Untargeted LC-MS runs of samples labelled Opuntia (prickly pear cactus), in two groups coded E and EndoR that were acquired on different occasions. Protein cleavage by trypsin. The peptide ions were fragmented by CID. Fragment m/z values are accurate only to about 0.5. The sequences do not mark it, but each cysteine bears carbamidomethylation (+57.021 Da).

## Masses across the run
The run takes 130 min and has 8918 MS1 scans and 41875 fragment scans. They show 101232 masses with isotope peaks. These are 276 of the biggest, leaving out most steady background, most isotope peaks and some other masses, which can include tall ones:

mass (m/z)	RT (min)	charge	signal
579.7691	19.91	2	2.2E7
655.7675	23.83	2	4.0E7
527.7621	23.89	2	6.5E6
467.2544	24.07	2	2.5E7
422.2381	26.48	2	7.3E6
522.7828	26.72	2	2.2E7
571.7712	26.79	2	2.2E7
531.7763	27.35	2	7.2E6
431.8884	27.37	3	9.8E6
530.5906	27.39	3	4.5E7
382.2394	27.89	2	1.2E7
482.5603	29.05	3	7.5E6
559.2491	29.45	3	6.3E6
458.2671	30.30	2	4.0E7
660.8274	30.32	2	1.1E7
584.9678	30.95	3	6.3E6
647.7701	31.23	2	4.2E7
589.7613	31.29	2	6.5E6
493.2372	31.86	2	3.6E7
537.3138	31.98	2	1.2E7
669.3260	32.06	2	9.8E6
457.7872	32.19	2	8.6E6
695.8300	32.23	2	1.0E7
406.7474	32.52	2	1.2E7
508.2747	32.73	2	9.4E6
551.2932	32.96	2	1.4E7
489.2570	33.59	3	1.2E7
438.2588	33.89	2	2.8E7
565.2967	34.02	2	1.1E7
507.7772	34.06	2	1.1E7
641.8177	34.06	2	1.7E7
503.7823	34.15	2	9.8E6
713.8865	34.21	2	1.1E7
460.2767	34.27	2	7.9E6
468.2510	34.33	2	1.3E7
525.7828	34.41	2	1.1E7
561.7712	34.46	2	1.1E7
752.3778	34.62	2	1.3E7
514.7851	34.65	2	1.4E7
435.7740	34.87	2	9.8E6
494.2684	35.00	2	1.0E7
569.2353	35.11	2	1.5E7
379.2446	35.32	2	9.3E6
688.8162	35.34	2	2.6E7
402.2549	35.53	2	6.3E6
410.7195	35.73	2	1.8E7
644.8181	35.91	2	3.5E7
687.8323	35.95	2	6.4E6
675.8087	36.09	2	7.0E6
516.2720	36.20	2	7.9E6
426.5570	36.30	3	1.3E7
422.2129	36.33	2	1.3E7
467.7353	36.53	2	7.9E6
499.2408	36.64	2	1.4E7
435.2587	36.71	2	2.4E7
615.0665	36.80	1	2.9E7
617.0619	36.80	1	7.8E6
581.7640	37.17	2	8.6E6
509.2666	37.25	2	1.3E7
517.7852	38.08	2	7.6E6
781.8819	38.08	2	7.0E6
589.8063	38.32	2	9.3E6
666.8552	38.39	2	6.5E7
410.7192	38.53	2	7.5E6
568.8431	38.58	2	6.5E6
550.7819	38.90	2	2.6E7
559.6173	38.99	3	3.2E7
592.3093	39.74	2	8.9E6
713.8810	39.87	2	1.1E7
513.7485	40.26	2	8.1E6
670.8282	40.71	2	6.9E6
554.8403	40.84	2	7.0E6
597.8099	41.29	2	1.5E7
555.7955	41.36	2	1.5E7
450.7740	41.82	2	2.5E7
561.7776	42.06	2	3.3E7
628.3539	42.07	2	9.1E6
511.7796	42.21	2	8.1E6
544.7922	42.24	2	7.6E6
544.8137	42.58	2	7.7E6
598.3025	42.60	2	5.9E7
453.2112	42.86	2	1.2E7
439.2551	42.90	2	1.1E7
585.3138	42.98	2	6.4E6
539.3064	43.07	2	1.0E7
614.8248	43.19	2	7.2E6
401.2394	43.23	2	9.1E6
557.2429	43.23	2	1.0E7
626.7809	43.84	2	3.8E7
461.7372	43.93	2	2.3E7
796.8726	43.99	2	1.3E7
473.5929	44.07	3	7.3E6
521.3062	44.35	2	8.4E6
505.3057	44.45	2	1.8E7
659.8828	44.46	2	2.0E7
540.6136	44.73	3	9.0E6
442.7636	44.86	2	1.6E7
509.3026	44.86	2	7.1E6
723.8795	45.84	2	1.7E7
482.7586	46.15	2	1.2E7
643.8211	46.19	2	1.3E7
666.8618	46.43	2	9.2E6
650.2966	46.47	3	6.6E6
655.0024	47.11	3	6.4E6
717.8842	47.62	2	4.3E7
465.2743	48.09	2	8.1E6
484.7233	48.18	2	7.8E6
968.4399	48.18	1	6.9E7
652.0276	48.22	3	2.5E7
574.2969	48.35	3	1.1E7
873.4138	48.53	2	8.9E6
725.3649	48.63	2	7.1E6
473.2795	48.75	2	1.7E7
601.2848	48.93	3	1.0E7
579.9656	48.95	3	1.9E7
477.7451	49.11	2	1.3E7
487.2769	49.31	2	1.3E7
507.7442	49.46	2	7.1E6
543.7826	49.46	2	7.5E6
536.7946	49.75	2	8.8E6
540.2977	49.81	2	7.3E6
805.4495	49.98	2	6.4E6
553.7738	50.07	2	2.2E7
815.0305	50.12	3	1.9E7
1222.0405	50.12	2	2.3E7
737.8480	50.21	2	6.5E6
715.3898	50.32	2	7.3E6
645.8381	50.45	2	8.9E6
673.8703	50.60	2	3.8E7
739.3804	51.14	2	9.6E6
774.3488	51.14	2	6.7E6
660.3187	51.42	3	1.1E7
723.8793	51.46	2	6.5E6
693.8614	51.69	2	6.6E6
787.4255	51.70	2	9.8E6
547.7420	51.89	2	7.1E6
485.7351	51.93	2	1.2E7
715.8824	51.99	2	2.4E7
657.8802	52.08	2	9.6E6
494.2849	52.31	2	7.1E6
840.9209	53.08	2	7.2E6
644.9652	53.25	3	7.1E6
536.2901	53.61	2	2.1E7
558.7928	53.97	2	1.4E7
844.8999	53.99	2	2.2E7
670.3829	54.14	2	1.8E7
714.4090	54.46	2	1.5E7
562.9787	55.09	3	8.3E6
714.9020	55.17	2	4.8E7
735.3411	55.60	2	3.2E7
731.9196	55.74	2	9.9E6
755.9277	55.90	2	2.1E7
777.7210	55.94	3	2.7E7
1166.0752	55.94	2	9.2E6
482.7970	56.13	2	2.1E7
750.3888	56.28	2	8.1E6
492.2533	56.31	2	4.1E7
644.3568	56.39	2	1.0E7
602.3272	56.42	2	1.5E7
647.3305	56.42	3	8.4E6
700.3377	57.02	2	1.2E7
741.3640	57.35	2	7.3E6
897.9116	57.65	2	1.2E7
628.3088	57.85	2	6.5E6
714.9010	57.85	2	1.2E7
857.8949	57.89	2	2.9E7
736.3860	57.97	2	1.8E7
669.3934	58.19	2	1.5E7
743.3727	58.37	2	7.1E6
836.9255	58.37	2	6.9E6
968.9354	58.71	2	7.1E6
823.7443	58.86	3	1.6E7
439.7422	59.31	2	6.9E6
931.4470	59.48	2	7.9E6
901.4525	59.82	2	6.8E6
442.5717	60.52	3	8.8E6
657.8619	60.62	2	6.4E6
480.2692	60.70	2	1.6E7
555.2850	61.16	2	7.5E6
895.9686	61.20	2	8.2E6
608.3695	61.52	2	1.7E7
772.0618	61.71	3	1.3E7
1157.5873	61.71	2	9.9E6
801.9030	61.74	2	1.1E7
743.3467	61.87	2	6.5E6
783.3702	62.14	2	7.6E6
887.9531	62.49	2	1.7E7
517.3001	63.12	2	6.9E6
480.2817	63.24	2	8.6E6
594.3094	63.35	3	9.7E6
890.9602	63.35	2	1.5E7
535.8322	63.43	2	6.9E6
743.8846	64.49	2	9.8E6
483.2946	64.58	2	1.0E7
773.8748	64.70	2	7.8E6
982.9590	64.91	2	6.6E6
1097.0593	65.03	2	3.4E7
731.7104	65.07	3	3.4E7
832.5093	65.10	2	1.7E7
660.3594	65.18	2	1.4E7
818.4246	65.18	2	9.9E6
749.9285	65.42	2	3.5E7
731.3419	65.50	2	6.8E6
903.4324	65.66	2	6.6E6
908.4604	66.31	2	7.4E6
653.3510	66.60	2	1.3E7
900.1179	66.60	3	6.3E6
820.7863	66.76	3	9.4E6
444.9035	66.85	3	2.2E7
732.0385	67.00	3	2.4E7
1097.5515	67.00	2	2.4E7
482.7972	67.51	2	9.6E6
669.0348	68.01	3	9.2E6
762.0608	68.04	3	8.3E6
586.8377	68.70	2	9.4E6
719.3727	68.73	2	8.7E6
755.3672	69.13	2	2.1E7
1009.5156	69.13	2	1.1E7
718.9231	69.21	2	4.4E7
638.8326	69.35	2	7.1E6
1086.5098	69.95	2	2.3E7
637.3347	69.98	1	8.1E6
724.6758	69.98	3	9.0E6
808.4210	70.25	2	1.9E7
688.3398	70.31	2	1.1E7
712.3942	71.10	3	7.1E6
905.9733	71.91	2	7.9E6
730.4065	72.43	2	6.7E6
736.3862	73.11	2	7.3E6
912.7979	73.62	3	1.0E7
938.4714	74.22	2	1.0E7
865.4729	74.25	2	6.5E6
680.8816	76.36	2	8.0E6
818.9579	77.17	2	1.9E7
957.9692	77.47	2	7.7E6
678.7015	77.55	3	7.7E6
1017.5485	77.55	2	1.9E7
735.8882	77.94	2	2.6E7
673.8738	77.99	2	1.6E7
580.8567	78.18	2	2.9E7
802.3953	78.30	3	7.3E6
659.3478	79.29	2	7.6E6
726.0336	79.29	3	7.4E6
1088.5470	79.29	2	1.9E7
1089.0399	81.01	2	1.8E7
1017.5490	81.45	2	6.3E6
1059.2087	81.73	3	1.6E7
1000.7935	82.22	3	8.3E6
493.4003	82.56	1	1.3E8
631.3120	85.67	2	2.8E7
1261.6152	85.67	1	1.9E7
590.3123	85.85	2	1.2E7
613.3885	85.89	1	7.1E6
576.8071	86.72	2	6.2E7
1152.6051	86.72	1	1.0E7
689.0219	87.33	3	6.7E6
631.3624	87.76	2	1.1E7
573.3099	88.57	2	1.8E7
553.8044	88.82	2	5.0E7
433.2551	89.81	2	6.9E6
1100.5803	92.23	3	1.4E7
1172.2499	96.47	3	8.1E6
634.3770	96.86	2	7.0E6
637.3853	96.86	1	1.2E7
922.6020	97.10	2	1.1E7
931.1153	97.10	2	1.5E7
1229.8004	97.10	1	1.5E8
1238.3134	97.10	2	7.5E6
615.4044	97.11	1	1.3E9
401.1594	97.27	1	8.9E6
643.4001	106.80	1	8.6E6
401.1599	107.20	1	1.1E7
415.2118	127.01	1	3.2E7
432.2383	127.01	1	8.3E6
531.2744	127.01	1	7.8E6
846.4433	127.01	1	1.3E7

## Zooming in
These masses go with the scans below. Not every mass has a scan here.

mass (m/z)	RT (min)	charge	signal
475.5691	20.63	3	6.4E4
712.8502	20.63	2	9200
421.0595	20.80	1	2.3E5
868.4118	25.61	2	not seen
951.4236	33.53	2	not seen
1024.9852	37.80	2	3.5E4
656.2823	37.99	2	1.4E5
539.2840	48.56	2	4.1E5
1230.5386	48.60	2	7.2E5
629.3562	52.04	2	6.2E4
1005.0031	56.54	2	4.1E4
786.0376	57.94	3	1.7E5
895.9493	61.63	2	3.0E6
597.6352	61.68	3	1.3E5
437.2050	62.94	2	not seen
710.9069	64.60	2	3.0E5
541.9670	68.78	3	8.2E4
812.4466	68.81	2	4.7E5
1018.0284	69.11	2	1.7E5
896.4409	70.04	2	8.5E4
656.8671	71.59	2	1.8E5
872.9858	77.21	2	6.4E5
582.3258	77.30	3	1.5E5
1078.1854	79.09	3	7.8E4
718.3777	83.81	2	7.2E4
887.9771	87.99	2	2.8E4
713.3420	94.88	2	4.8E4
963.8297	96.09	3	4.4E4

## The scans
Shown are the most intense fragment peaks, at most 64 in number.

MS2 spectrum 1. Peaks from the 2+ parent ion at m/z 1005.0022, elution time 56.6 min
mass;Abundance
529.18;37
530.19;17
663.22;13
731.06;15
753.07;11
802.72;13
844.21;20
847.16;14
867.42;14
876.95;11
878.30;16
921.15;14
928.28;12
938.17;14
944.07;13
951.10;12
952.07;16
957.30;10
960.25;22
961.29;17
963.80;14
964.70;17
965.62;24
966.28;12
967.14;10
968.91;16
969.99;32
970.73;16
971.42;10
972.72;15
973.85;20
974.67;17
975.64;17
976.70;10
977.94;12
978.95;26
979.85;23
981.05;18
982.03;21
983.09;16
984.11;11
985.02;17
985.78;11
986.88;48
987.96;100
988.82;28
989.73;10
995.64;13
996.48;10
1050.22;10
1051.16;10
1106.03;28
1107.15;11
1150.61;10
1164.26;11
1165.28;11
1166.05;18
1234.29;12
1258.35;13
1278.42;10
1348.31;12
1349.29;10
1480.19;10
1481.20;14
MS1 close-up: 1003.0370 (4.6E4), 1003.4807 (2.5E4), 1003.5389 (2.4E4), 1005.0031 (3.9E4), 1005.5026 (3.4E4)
Labelled peaks: 529.18 y4+ | 844.21 y7+ | 867.42 y15++ | 938.17 b8+ | 1165.28 b10+ | 1278.42 b11+ | 530.19 y4+ isotope
Sequence: FQELGEAYQVLSDPEKR, probability 0.60

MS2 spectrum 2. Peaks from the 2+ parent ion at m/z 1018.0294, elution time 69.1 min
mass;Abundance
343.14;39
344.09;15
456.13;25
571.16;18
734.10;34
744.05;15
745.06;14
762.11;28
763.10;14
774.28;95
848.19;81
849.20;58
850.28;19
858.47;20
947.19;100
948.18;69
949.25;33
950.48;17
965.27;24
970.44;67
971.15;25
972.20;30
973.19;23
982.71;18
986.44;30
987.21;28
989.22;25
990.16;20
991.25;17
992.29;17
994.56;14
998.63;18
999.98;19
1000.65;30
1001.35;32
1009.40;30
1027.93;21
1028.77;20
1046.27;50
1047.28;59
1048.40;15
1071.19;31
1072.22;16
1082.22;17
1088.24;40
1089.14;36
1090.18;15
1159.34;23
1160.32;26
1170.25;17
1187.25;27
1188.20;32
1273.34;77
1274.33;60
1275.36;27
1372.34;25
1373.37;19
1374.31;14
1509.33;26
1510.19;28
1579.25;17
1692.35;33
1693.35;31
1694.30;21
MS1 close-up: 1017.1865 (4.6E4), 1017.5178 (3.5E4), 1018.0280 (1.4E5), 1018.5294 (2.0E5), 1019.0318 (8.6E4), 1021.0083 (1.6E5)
Labelled peaks: 343.14 y3+ | 456.13 y4+ | 571.16 y5+ | 734.10 y6+ | 848.19 y7+ | 947.19 y8+ | 1046.27 y9+ | 1159.34 y10+ | 1273.34 y11+ | 858.47 y15++ | 762.11 b7+ | 989.22 b9+ | 1088.24 b10+ | 1187.25 b11+ | 744.05 b7-H2O+ | 971.15 b9-H2O+ | 972.20 b9-NH3+ | 1071.19 b10-NH3+ | 1170.25 b11-NH3+ | 763.10 b7+ isotope | 948.18 y8+ isotope | 973.19 b9-NH3+ isotope | 990.16 b9+ isotope | 1072.22 b10-NH3+ isotope | 1274.33 y11+ isotope
Sequence: GFDQSQVNLVVNYDLPVK, probability 0.99

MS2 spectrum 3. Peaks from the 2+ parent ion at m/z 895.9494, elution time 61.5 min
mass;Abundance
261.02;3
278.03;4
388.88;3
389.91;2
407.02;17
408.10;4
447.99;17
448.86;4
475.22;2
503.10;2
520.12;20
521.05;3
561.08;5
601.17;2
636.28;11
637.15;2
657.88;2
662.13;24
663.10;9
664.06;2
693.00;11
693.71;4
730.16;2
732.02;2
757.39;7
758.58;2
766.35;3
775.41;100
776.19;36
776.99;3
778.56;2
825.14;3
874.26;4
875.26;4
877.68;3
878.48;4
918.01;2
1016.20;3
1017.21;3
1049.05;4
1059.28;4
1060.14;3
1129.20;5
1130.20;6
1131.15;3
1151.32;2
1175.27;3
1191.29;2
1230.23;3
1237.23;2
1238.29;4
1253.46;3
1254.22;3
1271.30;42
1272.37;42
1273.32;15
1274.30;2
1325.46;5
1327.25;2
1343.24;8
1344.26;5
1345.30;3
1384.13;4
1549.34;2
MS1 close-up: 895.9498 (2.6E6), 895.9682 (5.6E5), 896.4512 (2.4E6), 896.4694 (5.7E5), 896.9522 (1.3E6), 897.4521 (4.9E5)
Labelled peaks: 447.99 y4+ | 561.08 y5+ | 662.13 y6+ | 775.41 y7+ | 874.26 y8+ | 1059.28 y10+ | 1271.30 y12+ | 636.28 y12++ | 693.00 y13++ | 278.03 b2+ | 407.02 b3+ | 520.12 b4+ | 732.02 b6+ | 1016.20 b9+ | 1129.20 b10+ | 1230.23 b11+ | 1343.24 b12+ | 1253.46 y12-H2O+ | 261.02 b2-NH3+ | 388.88 b3-H2O+ | 503.10 b4-NH3+ | 1325.46 b12-H2O+ | 408.10 b3+ isotope | 448.86 y4+ isotope | 521.05 b4+ isotope | 663.10 y6+ isotope | 1060.14 y10+ isotope | 1272.37 y12+ isotope | 1344.26 b12+ isotope
Sequence: NYELPDGQVITIGSER, probability 0.99

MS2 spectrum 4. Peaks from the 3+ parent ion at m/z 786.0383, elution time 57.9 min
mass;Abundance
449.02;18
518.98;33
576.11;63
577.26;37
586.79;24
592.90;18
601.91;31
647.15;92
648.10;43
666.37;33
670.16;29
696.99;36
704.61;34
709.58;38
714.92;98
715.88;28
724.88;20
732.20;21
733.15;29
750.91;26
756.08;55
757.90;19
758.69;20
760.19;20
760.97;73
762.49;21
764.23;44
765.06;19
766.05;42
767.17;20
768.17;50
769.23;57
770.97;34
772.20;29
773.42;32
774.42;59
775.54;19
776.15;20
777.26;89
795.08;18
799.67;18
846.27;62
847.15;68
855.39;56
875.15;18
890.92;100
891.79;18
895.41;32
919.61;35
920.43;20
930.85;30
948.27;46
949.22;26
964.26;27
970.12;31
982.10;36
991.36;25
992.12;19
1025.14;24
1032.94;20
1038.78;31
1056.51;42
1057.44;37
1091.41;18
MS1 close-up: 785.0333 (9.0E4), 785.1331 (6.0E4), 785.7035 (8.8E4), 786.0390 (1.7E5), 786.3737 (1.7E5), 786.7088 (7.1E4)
Labelled peaks: 576.11 y6+ | 647.15 y7+ | 760.19 y8+ | 601.91 y12++ | 666.37 y13++ | 732.20 y14++ | 895.41 y17++ | 855.39 b16++ | 890.92 b17++ | 919.61 b18++ | 948.27 b19++ | 991.36 b20++ | 1091.41 b22++ | 648.10 y7+ isotope
Sequence: NDPPSGNIVMEPEDTLAGGSISR, probability 0.90

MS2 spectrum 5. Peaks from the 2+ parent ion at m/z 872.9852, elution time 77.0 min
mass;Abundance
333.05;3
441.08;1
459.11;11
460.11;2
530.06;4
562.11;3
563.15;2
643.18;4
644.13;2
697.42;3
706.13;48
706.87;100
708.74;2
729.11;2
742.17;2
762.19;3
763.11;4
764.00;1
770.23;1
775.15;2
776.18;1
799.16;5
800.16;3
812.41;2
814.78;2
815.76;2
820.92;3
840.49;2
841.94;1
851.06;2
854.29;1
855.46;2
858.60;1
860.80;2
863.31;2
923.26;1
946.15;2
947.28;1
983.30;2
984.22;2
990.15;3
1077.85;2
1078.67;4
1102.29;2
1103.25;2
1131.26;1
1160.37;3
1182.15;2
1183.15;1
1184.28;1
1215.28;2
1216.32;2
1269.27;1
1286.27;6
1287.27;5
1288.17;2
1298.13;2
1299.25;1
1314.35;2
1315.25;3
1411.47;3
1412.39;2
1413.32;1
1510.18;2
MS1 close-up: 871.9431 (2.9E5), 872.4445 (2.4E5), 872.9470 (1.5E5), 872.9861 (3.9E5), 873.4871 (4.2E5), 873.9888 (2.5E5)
Labelled peaks: 459.11 y4+ | 530.06 y5+ | 643.18 y6+ | 742.17 y7+ | 799.16 y8+ | 1314.35 y13+ | 1411.47 y14+ | 706.87 y14++ | 762.19 b7+ | 946.15 b9+ | 1102.29 b11+ | 1215.28 b12+ | 1286.27 b13+ | 460.11 y4+ isotope | 947.28 b9+ isotope | 1216.32 b12+ isotope | 1287.27 b13+ isotope | 1412.39 y14+ isotope
Sequence: YGLPPSFLAGVLAPSQK, probability 0.99

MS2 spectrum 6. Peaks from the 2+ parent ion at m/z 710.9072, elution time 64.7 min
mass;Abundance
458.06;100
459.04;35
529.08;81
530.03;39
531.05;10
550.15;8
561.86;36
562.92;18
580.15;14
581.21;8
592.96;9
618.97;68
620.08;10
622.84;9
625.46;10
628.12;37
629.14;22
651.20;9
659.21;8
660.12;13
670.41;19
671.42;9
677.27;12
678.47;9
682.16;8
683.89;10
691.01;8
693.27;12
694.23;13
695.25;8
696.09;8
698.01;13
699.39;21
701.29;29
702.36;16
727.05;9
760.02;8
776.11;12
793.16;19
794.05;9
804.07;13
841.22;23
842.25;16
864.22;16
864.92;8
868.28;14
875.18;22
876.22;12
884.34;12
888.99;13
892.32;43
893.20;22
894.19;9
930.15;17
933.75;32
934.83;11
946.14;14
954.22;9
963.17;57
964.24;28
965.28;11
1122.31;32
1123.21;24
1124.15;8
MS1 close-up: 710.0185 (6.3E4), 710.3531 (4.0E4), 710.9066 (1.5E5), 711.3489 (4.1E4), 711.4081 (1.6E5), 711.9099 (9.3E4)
Labelled peaks: 458.06 y3+ | 529.08 y4+ | 628.12 y5+ | 841.22 y7+ | 954.22 y8+ | 1122.31 y10+ | 561.86 y10++ | 618.97 y11++ | 580.15 b6+ | 694.23 b7+ | 793.16 b8+ | 892.32 b9+ | 459.04 y3+ isotope | 794.05 b8+ isotope | 893.20 b9+ isotope | 1123.21 y10+ isotope
Sequence: ALNPALNVVAPWR, probability 0.99

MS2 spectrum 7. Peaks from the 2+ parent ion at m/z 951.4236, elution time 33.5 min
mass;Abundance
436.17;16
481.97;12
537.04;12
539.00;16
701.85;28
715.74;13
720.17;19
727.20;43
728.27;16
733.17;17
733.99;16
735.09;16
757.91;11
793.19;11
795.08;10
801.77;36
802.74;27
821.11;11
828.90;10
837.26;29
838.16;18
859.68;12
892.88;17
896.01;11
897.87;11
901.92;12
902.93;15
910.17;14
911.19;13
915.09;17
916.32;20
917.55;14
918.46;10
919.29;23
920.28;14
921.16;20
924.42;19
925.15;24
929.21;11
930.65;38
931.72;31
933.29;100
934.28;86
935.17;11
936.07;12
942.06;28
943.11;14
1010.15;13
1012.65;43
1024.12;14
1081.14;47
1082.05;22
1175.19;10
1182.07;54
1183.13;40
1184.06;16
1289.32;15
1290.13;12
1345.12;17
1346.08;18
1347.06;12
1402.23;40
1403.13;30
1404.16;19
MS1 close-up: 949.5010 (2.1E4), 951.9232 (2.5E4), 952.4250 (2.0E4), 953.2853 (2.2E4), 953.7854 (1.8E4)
Labelled peaks: 436.17 y4+ | 537.04 y5+ | 795.08 y7+ | 910.17 y8+ | 1024.12 y9+ | 1081.14 y10+ | 1182.07 y11+ | 1345.12 y12+ | 1402.23 y13+ | 801.77 y15++ | 837.26 y16++ | 720.17 b7+ | 821.11 b8+ | 481.97 b5-H2O+ | 539.00 b6-H2O+ | 793.19 a8+ | 942.06 precursor-H2O++ | 1082.05 y10+ isotope | 1183.13 y11+ isotope | 1403.13 y13+ isotope
Sequence: EVASLGYTGNDEETSSSR, probability 0.99

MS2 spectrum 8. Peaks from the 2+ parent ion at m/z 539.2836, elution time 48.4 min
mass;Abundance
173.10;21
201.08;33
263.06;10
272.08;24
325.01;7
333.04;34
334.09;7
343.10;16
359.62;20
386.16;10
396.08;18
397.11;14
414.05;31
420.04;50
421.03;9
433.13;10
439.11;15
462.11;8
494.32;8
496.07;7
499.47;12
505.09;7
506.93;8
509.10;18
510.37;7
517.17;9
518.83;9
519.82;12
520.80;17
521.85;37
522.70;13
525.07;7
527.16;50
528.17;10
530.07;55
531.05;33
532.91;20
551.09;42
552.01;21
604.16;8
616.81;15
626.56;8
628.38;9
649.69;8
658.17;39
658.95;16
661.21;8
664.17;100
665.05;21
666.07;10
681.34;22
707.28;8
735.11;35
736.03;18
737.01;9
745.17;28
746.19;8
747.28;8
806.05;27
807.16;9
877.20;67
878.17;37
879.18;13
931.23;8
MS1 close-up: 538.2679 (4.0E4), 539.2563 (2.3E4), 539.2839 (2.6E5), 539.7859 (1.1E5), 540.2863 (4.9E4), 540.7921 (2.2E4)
Labelled peaks: 333.04 y3+ | 420.04 y4+ | 551.09 y5+ | 664.17 y6+ | 735.11 y7+ | 877.20 y9+ | 439.11 y9++ | 496.07 y10++ | 201.08 b2+ | 272.08 b3+ | 343.10 b4+ | 414.05 b5+ | 527.16 b6+ | 658.17 b7+ | 745.17 b8+ | 931.23 b10+ | 325.01 b4-H2O+ | 396.08 b5-H2O+ | 509.10 b6-H2O+ | 530.07 precursor-H2O++ | 421.03 y4+ isotope | 528.17 b6+ isotope | 665.05 y6+ isotope | 736.03 y7+ isotope | 746.19 b8+ isotope | 878.17 y9+ isotope
Sequence: SLAAALMSDAK, probability 0.99

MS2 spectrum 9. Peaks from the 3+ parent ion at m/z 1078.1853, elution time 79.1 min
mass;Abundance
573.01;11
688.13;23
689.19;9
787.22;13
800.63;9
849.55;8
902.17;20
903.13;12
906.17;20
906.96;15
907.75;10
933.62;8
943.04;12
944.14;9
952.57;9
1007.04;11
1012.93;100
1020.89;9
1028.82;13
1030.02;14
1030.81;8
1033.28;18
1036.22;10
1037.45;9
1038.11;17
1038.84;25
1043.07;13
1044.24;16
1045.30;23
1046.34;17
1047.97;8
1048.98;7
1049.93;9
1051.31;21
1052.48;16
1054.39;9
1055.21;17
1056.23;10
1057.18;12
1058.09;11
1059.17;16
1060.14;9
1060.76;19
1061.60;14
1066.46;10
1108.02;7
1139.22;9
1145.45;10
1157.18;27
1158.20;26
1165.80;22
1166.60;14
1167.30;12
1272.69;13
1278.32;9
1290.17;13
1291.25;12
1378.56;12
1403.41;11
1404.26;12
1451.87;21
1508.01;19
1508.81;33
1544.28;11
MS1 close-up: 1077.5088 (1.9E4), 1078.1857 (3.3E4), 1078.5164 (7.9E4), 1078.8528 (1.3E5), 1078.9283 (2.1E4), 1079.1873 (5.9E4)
Labelled peaks: 573.01 y5+ | 688.13 y6+ | 787.22 y7+ | 902.17 y8+ | 1033.28 y9+ | 1403.41 y12+ | 1038.84 y19++ | 1145.45 y21++ | 1044.24 b10+ | 1036.22 b20++ | 1165.80 b22++ | 1508.01 b28++ | 689.19 y6+ isotope | 903.13 y8+ isotope | 1404.26 y12+ isotope
Sequence: MLQSPDGDVTITNDGATILEQMDVDNQIAK, probability 0.80 / M[Oxidation]LQGPDGDITITNDGATILEQMDVDNQIAK, probability 0.10
Another sequence also explains some of the peaks.

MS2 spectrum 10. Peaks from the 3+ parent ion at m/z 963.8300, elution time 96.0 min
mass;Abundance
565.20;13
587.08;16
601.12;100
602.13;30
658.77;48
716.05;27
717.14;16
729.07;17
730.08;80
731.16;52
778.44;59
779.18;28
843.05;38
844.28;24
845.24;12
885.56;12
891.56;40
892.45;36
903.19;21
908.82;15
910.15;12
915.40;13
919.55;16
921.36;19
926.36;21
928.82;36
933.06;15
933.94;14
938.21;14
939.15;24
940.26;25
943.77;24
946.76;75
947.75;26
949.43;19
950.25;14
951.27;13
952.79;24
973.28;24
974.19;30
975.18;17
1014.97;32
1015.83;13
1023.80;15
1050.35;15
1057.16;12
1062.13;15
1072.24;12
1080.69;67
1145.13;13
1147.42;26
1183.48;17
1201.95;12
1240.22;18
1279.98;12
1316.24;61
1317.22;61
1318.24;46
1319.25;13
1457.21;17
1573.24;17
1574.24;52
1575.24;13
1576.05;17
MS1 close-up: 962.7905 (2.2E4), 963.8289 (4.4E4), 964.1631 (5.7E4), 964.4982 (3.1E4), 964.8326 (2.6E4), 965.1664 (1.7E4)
Labelled peaks: 601.12 y5+ | 730.08 y6+ | 843.05 y7+ | 974.19 y8+ | 1316.24 y12+ | 658.77 y12++ | 910.15 y17++ | 1201.95 y22++ | 973.28 b9+ | 1240.22 b12+ | 1023.80 b20++ | 1080.69 b21++ | 778.44 b15-H2O++ | 602.13 y5+ isotope | 975.18 y8+ isotope | 1317.22 y12+ isotope
Sequence: NLGTTPFEIPGLFSVPASSMLEPTLDR, probability 0.90

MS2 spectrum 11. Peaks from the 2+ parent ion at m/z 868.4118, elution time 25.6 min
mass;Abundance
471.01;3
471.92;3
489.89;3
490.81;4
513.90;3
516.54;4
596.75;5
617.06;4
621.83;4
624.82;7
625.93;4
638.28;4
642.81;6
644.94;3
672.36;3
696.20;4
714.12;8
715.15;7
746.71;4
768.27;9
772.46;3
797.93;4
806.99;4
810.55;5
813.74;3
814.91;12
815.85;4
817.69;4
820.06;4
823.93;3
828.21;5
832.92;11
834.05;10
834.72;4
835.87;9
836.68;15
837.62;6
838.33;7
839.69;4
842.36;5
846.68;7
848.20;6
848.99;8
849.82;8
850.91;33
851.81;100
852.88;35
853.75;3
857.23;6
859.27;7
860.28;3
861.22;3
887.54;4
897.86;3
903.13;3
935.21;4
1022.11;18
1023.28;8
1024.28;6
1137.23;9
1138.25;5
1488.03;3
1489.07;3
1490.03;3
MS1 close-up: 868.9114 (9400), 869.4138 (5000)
Labelled peaks: 638.28 y5+ | 935.21 y8+ | 1022.11 y9+ | 1137.23 y10+ | 768.27 y14++ | 832.92 y15++ | 471.01 b5+ | 714.12 b7+ | 696.20 b7-H2O+ | 1023.28 y9+ isotope | 1138.25 y10+ isotope
Sequence: AEGVNKN[Deamidated]SAPEFQDTK, probability 0.90 / AEGVN[Deamidated]KNSAPEFQDTK, probability 0.05
The doubt is over which residue is modified.

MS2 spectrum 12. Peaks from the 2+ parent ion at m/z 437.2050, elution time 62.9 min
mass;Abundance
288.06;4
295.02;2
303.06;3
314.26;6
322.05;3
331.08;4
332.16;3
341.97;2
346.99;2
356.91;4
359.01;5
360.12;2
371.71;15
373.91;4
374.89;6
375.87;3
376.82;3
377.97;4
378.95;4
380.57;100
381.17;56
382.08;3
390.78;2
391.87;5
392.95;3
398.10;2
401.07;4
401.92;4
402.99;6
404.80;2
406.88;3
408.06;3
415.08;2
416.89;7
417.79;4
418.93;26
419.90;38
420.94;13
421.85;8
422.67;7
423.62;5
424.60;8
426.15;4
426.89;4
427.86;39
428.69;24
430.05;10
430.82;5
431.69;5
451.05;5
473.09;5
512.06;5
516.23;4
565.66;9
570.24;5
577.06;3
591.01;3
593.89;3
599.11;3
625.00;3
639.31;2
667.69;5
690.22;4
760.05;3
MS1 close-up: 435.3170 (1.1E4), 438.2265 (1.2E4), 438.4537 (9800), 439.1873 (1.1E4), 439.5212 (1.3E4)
Labelled peaks: no ion series assigned
Sequence: unidentified

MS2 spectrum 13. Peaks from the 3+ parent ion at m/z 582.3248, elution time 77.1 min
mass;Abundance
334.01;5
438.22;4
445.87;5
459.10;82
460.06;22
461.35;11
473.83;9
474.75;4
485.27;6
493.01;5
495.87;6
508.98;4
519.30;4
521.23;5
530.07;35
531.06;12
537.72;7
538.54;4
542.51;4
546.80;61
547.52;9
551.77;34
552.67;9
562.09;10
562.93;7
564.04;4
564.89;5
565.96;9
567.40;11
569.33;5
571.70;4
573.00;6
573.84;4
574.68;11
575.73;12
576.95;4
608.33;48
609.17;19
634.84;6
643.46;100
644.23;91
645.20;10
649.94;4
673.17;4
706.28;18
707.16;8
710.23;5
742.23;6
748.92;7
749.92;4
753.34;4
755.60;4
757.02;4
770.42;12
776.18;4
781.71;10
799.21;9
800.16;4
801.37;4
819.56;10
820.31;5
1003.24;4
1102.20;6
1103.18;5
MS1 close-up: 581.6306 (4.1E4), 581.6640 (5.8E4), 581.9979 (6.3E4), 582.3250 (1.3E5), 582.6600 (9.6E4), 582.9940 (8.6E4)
Same neutral mass as scan 5, in a different charge state and at about the same time. The peaks in common include scan 5's y4+, y5+, y7+ and y8+.
Labelled peaks: 459.10 y4+ | 530.07 y5+ | 742.23 y7+ | 799.21 y8+ | 565.96 y11++ | 706.28 y14++ | 334.01 b3+ | 438.22 b8++ | 473.83 b9++ | 1003.24 b10+ | 551.77 b11++ | 608.33 b12++ | 643.46 y6+ or b13++ | 460.06 y4+ isotope | 531.06 y5+ isotope | 800.16 y8+ isotope
Sequence: YGLPPSFLAGVLAPSQK, probability 0.99

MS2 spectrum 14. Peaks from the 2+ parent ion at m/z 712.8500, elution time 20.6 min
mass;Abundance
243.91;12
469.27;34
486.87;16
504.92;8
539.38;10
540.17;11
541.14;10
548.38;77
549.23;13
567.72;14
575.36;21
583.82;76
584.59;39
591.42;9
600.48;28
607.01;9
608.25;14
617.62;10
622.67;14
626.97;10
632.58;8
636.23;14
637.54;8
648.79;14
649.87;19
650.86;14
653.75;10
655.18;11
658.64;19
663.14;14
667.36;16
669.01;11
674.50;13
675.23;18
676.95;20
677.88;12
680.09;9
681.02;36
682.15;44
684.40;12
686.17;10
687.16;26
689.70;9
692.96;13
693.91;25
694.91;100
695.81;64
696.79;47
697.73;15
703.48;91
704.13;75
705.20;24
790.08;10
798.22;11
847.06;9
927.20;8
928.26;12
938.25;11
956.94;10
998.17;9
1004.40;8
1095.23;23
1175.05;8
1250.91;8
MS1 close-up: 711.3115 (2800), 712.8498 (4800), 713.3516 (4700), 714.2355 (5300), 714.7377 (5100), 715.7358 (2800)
Labelled peaks: 469.27 y4+ | 540.17 y5+ | 548.38 y10++ | 583.82 y11++ | 938.25 b9-H2O+ | 703.48 precursor-H2O++
Sequence: EEAPAEEEAPKPK, probability 0.99

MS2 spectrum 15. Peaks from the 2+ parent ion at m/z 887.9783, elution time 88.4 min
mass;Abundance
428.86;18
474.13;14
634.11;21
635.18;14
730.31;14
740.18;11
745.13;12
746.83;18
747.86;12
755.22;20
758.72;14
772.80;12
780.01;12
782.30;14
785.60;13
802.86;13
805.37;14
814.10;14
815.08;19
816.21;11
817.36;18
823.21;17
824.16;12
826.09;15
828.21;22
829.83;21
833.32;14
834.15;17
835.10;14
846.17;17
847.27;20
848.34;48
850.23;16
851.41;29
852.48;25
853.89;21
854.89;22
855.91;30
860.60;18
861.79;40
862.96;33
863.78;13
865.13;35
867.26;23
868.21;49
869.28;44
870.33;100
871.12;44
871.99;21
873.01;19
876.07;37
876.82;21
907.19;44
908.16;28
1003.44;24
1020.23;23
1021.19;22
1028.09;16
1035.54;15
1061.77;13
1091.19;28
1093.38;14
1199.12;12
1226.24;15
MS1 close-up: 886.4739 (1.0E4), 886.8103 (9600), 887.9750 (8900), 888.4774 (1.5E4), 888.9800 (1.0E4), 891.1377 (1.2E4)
Labelled peaks: 474.13 y4+ | 634.11 y5+ | 907.19 y7+ | 1020.23 y8+ | 802.86 y14++ | 755.22 b8+ | 868.21 b9+ | 850.23 b9-H2O+ | 908.16 y7+ isotope
Sequence: GLVDLDAALCLCTILK, probability 0.55

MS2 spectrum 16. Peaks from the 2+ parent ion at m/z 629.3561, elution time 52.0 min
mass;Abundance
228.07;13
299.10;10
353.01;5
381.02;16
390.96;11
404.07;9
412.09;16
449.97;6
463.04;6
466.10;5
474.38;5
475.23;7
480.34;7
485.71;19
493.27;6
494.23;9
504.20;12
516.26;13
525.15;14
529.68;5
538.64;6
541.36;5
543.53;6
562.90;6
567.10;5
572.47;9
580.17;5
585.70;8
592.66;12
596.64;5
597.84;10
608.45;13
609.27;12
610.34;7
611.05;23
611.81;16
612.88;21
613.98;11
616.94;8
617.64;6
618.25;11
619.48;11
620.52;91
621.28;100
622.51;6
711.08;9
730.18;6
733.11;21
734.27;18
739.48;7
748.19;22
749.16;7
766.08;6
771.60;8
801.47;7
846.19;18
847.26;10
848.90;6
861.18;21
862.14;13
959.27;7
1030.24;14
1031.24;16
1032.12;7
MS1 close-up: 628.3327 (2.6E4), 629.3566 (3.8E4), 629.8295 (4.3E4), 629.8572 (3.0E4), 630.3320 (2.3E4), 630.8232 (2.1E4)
Labelled peaks: 404.07 y4+ | 475.23 y5+ | 733.11 y7+ | 846.19 y8+ | 959.27 y9+ | 1030.24 y10+ | 228.07 b2+ | 299.10 b3+ | 412.09 b4+ | 525.15 b5+ | 766.08 b7-NH3+ | 620.52 precursor-H2O++ | 621.28 precursor-NH3++ | 847.26 y8+ isotope
Sequence: INALIEEAGSLK, probability 0.99

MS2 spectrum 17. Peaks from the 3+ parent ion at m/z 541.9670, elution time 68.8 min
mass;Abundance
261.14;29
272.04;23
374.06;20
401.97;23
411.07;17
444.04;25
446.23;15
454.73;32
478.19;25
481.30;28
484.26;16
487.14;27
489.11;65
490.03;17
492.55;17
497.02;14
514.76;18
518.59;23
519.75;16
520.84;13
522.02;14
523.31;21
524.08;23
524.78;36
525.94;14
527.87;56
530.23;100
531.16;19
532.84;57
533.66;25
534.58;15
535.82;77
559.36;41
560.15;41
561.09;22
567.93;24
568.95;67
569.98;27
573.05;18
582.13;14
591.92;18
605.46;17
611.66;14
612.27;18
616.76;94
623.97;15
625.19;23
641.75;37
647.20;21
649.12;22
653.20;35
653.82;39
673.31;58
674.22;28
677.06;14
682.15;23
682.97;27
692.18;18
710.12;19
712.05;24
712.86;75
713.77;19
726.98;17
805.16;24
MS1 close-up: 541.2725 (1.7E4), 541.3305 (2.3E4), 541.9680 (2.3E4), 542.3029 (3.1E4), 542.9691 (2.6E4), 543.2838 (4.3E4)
Labelled peaks: 401.97 y3+ | 489.11 y4+ | 560.15 y5+ | 647.20 y6+ | 454.73 y8++ | 518.59 y9++ | 682.15 y12++ | 261.14 b2+ | 374.06 b3+ | 487.14 b4+ | 532.84 b9++ | 611.66 b11++ | 559.36 b10-H2O++ | 535.82 precursor-H2O+++ | 490.03 y4+ isotope
Sequence: IFILTQFNSASLNR, probability 0.99

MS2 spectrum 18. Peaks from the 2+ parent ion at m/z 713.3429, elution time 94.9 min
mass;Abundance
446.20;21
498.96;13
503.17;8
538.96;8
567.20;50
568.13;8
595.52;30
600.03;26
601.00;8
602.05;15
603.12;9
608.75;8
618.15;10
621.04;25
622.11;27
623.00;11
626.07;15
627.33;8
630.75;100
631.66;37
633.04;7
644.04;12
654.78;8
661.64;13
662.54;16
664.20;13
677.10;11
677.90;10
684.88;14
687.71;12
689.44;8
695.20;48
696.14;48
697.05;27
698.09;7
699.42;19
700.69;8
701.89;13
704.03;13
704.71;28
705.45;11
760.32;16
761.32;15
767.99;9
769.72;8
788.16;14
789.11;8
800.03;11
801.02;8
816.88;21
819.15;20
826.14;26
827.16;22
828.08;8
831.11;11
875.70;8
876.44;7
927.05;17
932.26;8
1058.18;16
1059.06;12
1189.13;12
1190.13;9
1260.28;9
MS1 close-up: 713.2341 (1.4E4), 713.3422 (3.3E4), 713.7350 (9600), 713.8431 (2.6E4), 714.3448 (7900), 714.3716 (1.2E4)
Labelled peaks: 498.96 y4+ | 600.03 y5+ | 800.03 y7+ | 626.07 b6+ | 826.14 b8+ | 927.05 b9+ | 1058.18 b10+ | 1189.13 b11+ | 1260.28 b12+ | 704.03 precursor-H2O++ | 601.00 y5+ isotope | 1059.06 b10+ isotope | 1190.13 b11+ isotope
Sequence: VGINEIAETMMAF, probability 0.98

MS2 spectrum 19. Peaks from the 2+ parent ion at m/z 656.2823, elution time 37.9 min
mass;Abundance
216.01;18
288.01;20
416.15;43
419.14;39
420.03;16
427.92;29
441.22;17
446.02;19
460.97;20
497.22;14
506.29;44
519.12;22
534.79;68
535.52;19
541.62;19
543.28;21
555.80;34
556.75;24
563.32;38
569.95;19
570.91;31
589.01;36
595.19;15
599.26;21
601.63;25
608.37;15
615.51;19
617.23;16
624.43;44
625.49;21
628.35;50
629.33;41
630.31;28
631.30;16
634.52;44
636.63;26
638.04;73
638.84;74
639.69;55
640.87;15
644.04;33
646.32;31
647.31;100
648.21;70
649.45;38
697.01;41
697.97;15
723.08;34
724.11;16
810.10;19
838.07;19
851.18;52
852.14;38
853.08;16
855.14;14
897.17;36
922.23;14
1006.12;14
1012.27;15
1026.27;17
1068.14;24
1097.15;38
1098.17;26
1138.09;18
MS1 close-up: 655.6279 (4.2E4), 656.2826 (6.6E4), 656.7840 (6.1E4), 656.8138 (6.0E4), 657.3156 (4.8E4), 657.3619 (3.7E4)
Labelled peaks: 288.01 y2+ | 416.15 y3+ | 563.32 y4+ | 723.08 y5+ | 851.18 y7+ | 506.29 y8++ | 1068.14 y9+ | 534.79 y9++ | 460.97 b5+ | 589.01 b7+ | 1006.12 b10-H2O+ | 216.01 a3+ | 647.31 precursor-H2O++ | 724.11 y5+ isotope
Sequence: DGAGCGACFQIR, probability 0.99

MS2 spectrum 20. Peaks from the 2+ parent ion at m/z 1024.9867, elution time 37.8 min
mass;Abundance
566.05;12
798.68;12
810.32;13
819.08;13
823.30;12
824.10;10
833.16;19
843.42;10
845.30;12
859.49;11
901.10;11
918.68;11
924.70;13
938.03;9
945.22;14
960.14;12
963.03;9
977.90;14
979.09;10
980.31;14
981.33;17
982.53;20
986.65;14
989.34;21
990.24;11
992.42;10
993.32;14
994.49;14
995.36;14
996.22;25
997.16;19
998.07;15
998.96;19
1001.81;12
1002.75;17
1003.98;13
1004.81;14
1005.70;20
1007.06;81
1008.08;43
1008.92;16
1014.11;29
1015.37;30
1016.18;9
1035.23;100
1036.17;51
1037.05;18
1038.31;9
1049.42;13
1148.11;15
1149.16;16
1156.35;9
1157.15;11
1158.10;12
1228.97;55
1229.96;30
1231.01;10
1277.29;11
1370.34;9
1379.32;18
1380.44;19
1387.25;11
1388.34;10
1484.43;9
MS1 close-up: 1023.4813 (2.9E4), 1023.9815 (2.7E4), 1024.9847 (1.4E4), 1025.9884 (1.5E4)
Labelled peaks: 566.05 y6+ | 823.30 y9+ | 938.03 y10+ | 1035.23 y11+ | 1148.11 y12+ | 924.70 y18++ | 901.10 b8+ | 1014.11 b9+ | 996.22 b9-H2O+ | 1036.17 y11+ isotope
Sequence: EADIQESQLPN[Deamidated]GTVSASSSK, probability 0.40 / M[Oxidation]FYGPGGPYALFAGRDASR, probability 0.10
Another sequence also explains some of the peaks.

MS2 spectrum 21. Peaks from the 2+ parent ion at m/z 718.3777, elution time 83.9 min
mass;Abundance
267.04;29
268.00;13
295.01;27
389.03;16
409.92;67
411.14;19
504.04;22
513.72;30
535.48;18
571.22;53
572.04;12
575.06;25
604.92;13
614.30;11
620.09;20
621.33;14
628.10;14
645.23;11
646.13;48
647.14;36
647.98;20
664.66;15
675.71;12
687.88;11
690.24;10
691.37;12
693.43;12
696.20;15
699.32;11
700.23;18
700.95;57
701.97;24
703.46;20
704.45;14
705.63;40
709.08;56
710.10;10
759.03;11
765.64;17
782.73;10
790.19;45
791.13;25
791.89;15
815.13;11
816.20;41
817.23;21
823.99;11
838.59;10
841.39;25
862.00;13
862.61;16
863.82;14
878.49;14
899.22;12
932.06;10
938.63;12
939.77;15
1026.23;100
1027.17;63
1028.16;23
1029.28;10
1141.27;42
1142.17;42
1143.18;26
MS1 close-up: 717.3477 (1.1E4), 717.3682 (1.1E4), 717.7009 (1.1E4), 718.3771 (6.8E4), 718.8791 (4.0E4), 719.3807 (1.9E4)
Labelled peaks: 389.03 y3+ | 504.04 y4+ | 575.06 y5+ | 646.13 y6+ | 816.20 y8+ | 1026.23 y10+ | 513.72 y10++ | 1141.27 y11+ | 571.22 y11++ | 295.01 b2+ | 409.92 b3+ | 620.09 b5+ | 790.19 b7+ | 628.10 y6-H2O+ | 709.08 precursor-H2O++ | 791.13 b7+ isotope | 817.23 y8+ isotope | 1027.17 y10+ isotope
Sequence: FFDPLGLAADLEK, probability 0.99

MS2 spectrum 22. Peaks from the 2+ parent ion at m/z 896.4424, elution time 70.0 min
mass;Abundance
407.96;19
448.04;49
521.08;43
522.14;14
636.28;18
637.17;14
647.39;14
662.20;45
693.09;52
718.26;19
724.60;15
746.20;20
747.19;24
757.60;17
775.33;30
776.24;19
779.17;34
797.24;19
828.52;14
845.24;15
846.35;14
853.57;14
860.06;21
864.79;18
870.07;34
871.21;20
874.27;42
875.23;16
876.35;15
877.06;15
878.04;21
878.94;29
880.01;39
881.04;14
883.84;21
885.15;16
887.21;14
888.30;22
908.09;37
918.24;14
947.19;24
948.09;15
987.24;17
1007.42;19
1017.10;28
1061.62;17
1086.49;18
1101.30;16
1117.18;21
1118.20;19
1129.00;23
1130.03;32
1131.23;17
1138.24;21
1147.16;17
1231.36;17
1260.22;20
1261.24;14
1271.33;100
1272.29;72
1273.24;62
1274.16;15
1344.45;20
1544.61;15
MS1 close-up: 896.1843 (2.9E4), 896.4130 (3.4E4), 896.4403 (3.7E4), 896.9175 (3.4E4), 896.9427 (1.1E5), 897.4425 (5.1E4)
Compared with scan 3, this peptide measures about 0.99 Da heavier. Recurring here: that scan's y4+, y6+, y7+, y8+, y12+, y12++ and y13++.
Labelled peaks: 448.04 y4+ | 662.20 y6+ | 775.33 y7+ | 874.27 y8+ | 1271.33 y12+ | 636.28 y12++ | 693.09 y13++ | 407.96 b3+ | 521.08 b4+ | 918.24 b8+ | 1017.10 b9+ | 1231.36 b11+ | 1344.45 b12+ | 887.21 precursor-H2O++ | 522.14 b4+ isotope | 776.24 y7+ isotope | 875.23 y8+ isotope | 1272.29 y12+ isotope
Sequence: N[Deamidated]YELPDGQVITIGSER, probability 0.95

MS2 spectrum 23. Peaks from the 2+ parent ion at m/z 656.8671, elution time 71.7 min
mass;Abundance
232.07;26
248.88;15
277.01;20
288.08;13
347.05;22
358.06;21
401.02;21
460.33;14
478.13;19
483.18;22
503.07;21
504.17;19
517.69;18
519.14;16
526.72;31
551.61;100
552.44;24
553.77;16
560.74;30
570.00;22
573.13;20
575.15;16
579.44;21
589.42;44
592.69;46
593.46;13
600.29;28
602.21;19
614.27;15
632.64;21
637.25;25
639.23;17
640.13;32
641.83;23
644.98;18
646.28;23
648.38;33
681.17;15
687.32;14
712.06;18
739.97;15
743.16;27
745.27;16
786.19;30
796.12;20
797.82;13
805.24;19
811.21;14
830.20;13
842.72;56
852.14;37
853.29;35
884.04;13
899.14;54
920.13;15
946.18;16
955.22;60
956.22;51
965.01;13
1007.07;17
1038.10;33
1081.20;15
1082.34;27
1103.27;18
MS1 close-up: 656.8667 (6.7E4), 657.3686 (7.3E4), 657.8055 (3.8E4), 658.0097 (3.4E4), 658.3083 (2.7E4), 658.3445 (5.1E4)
Labelled peaks: 232.07 y2+ | 347.05 y3+ | 573.13 y5+ | 743.16 y7+ | 955.22 y9+ | 478.13 y9++ | 551.61 y10++ | 600.29 y11++ | 358.06 b3+ | 570.00 b5+ | 739.97 b7+ | 1081.20 b10+
Sequence: LPFPDGILIN[Deamidated]GR, probability 0.70 / LPFPDGLLIN[Deamidated]GR, probability 0.25
These differ only by I and L, which have the same mass.

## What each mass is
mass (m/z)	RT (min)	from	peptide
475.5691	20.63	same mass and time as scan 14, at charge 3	EEAPAEEEAPKPK
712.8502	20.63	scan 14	EEAPAEEEAPKPK
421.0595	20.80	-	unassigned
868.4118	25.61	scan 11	AEGVNKN[Deamidated]SAPEFQDTK (site uncertain)
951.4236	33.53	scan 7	EVASLGYTGNDEETSSSR
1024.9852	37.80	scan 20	EADIQESQLPN[Deamidated]GTVSASSSK (only a guess)
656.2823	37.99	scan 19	DGAGCGACFQIR
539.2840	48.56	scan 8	SLAAALMSDAK
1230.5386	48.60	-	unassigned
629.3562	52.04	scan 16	INALIEEAGSLK
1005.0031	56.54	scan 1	FQELGEAYQVLSDPEKR (uncertain)
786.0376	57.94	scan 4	NDPPSGNIVMEPEDTLAGGSISR
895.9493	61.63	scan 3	NYELPDGQVITIGSER
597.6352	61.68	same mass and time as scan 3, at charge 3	NYELPDGQVITIGSER
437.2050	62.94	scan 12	unassigned
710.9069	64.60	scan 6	ALNPALNVVAPWR
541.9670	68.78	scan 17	IFILTQFNSASLNR
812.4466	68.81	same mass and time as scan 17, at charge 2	IFILTQFNSASLNR
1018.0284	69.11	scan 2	GFDQSQVNLVVNYDLPVK
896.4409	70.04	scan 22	N[Deamidated]YELPDGQVITIGSER
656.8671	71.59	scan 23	LPFPDGILIN[Deamidated]GR (I or L uncertain)
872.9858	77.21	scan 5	YGLPPSFLAGVLAPSQK
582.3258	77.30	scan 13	YGLPPSFLAGVLAPSQK
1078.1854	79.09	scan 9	MLQSPDGDVTITNDGATILEQMDVDNQIAK (uncertain)
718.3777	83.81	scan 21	FFDPLGLAADLEK
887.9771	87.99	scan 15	GLVDLDAALCLCTILK (uncertain)
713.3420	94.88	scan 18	VGINEIAETMMAF
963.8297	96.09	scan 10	NLGTTPFEIPGLFSVPASSMLEPTLDR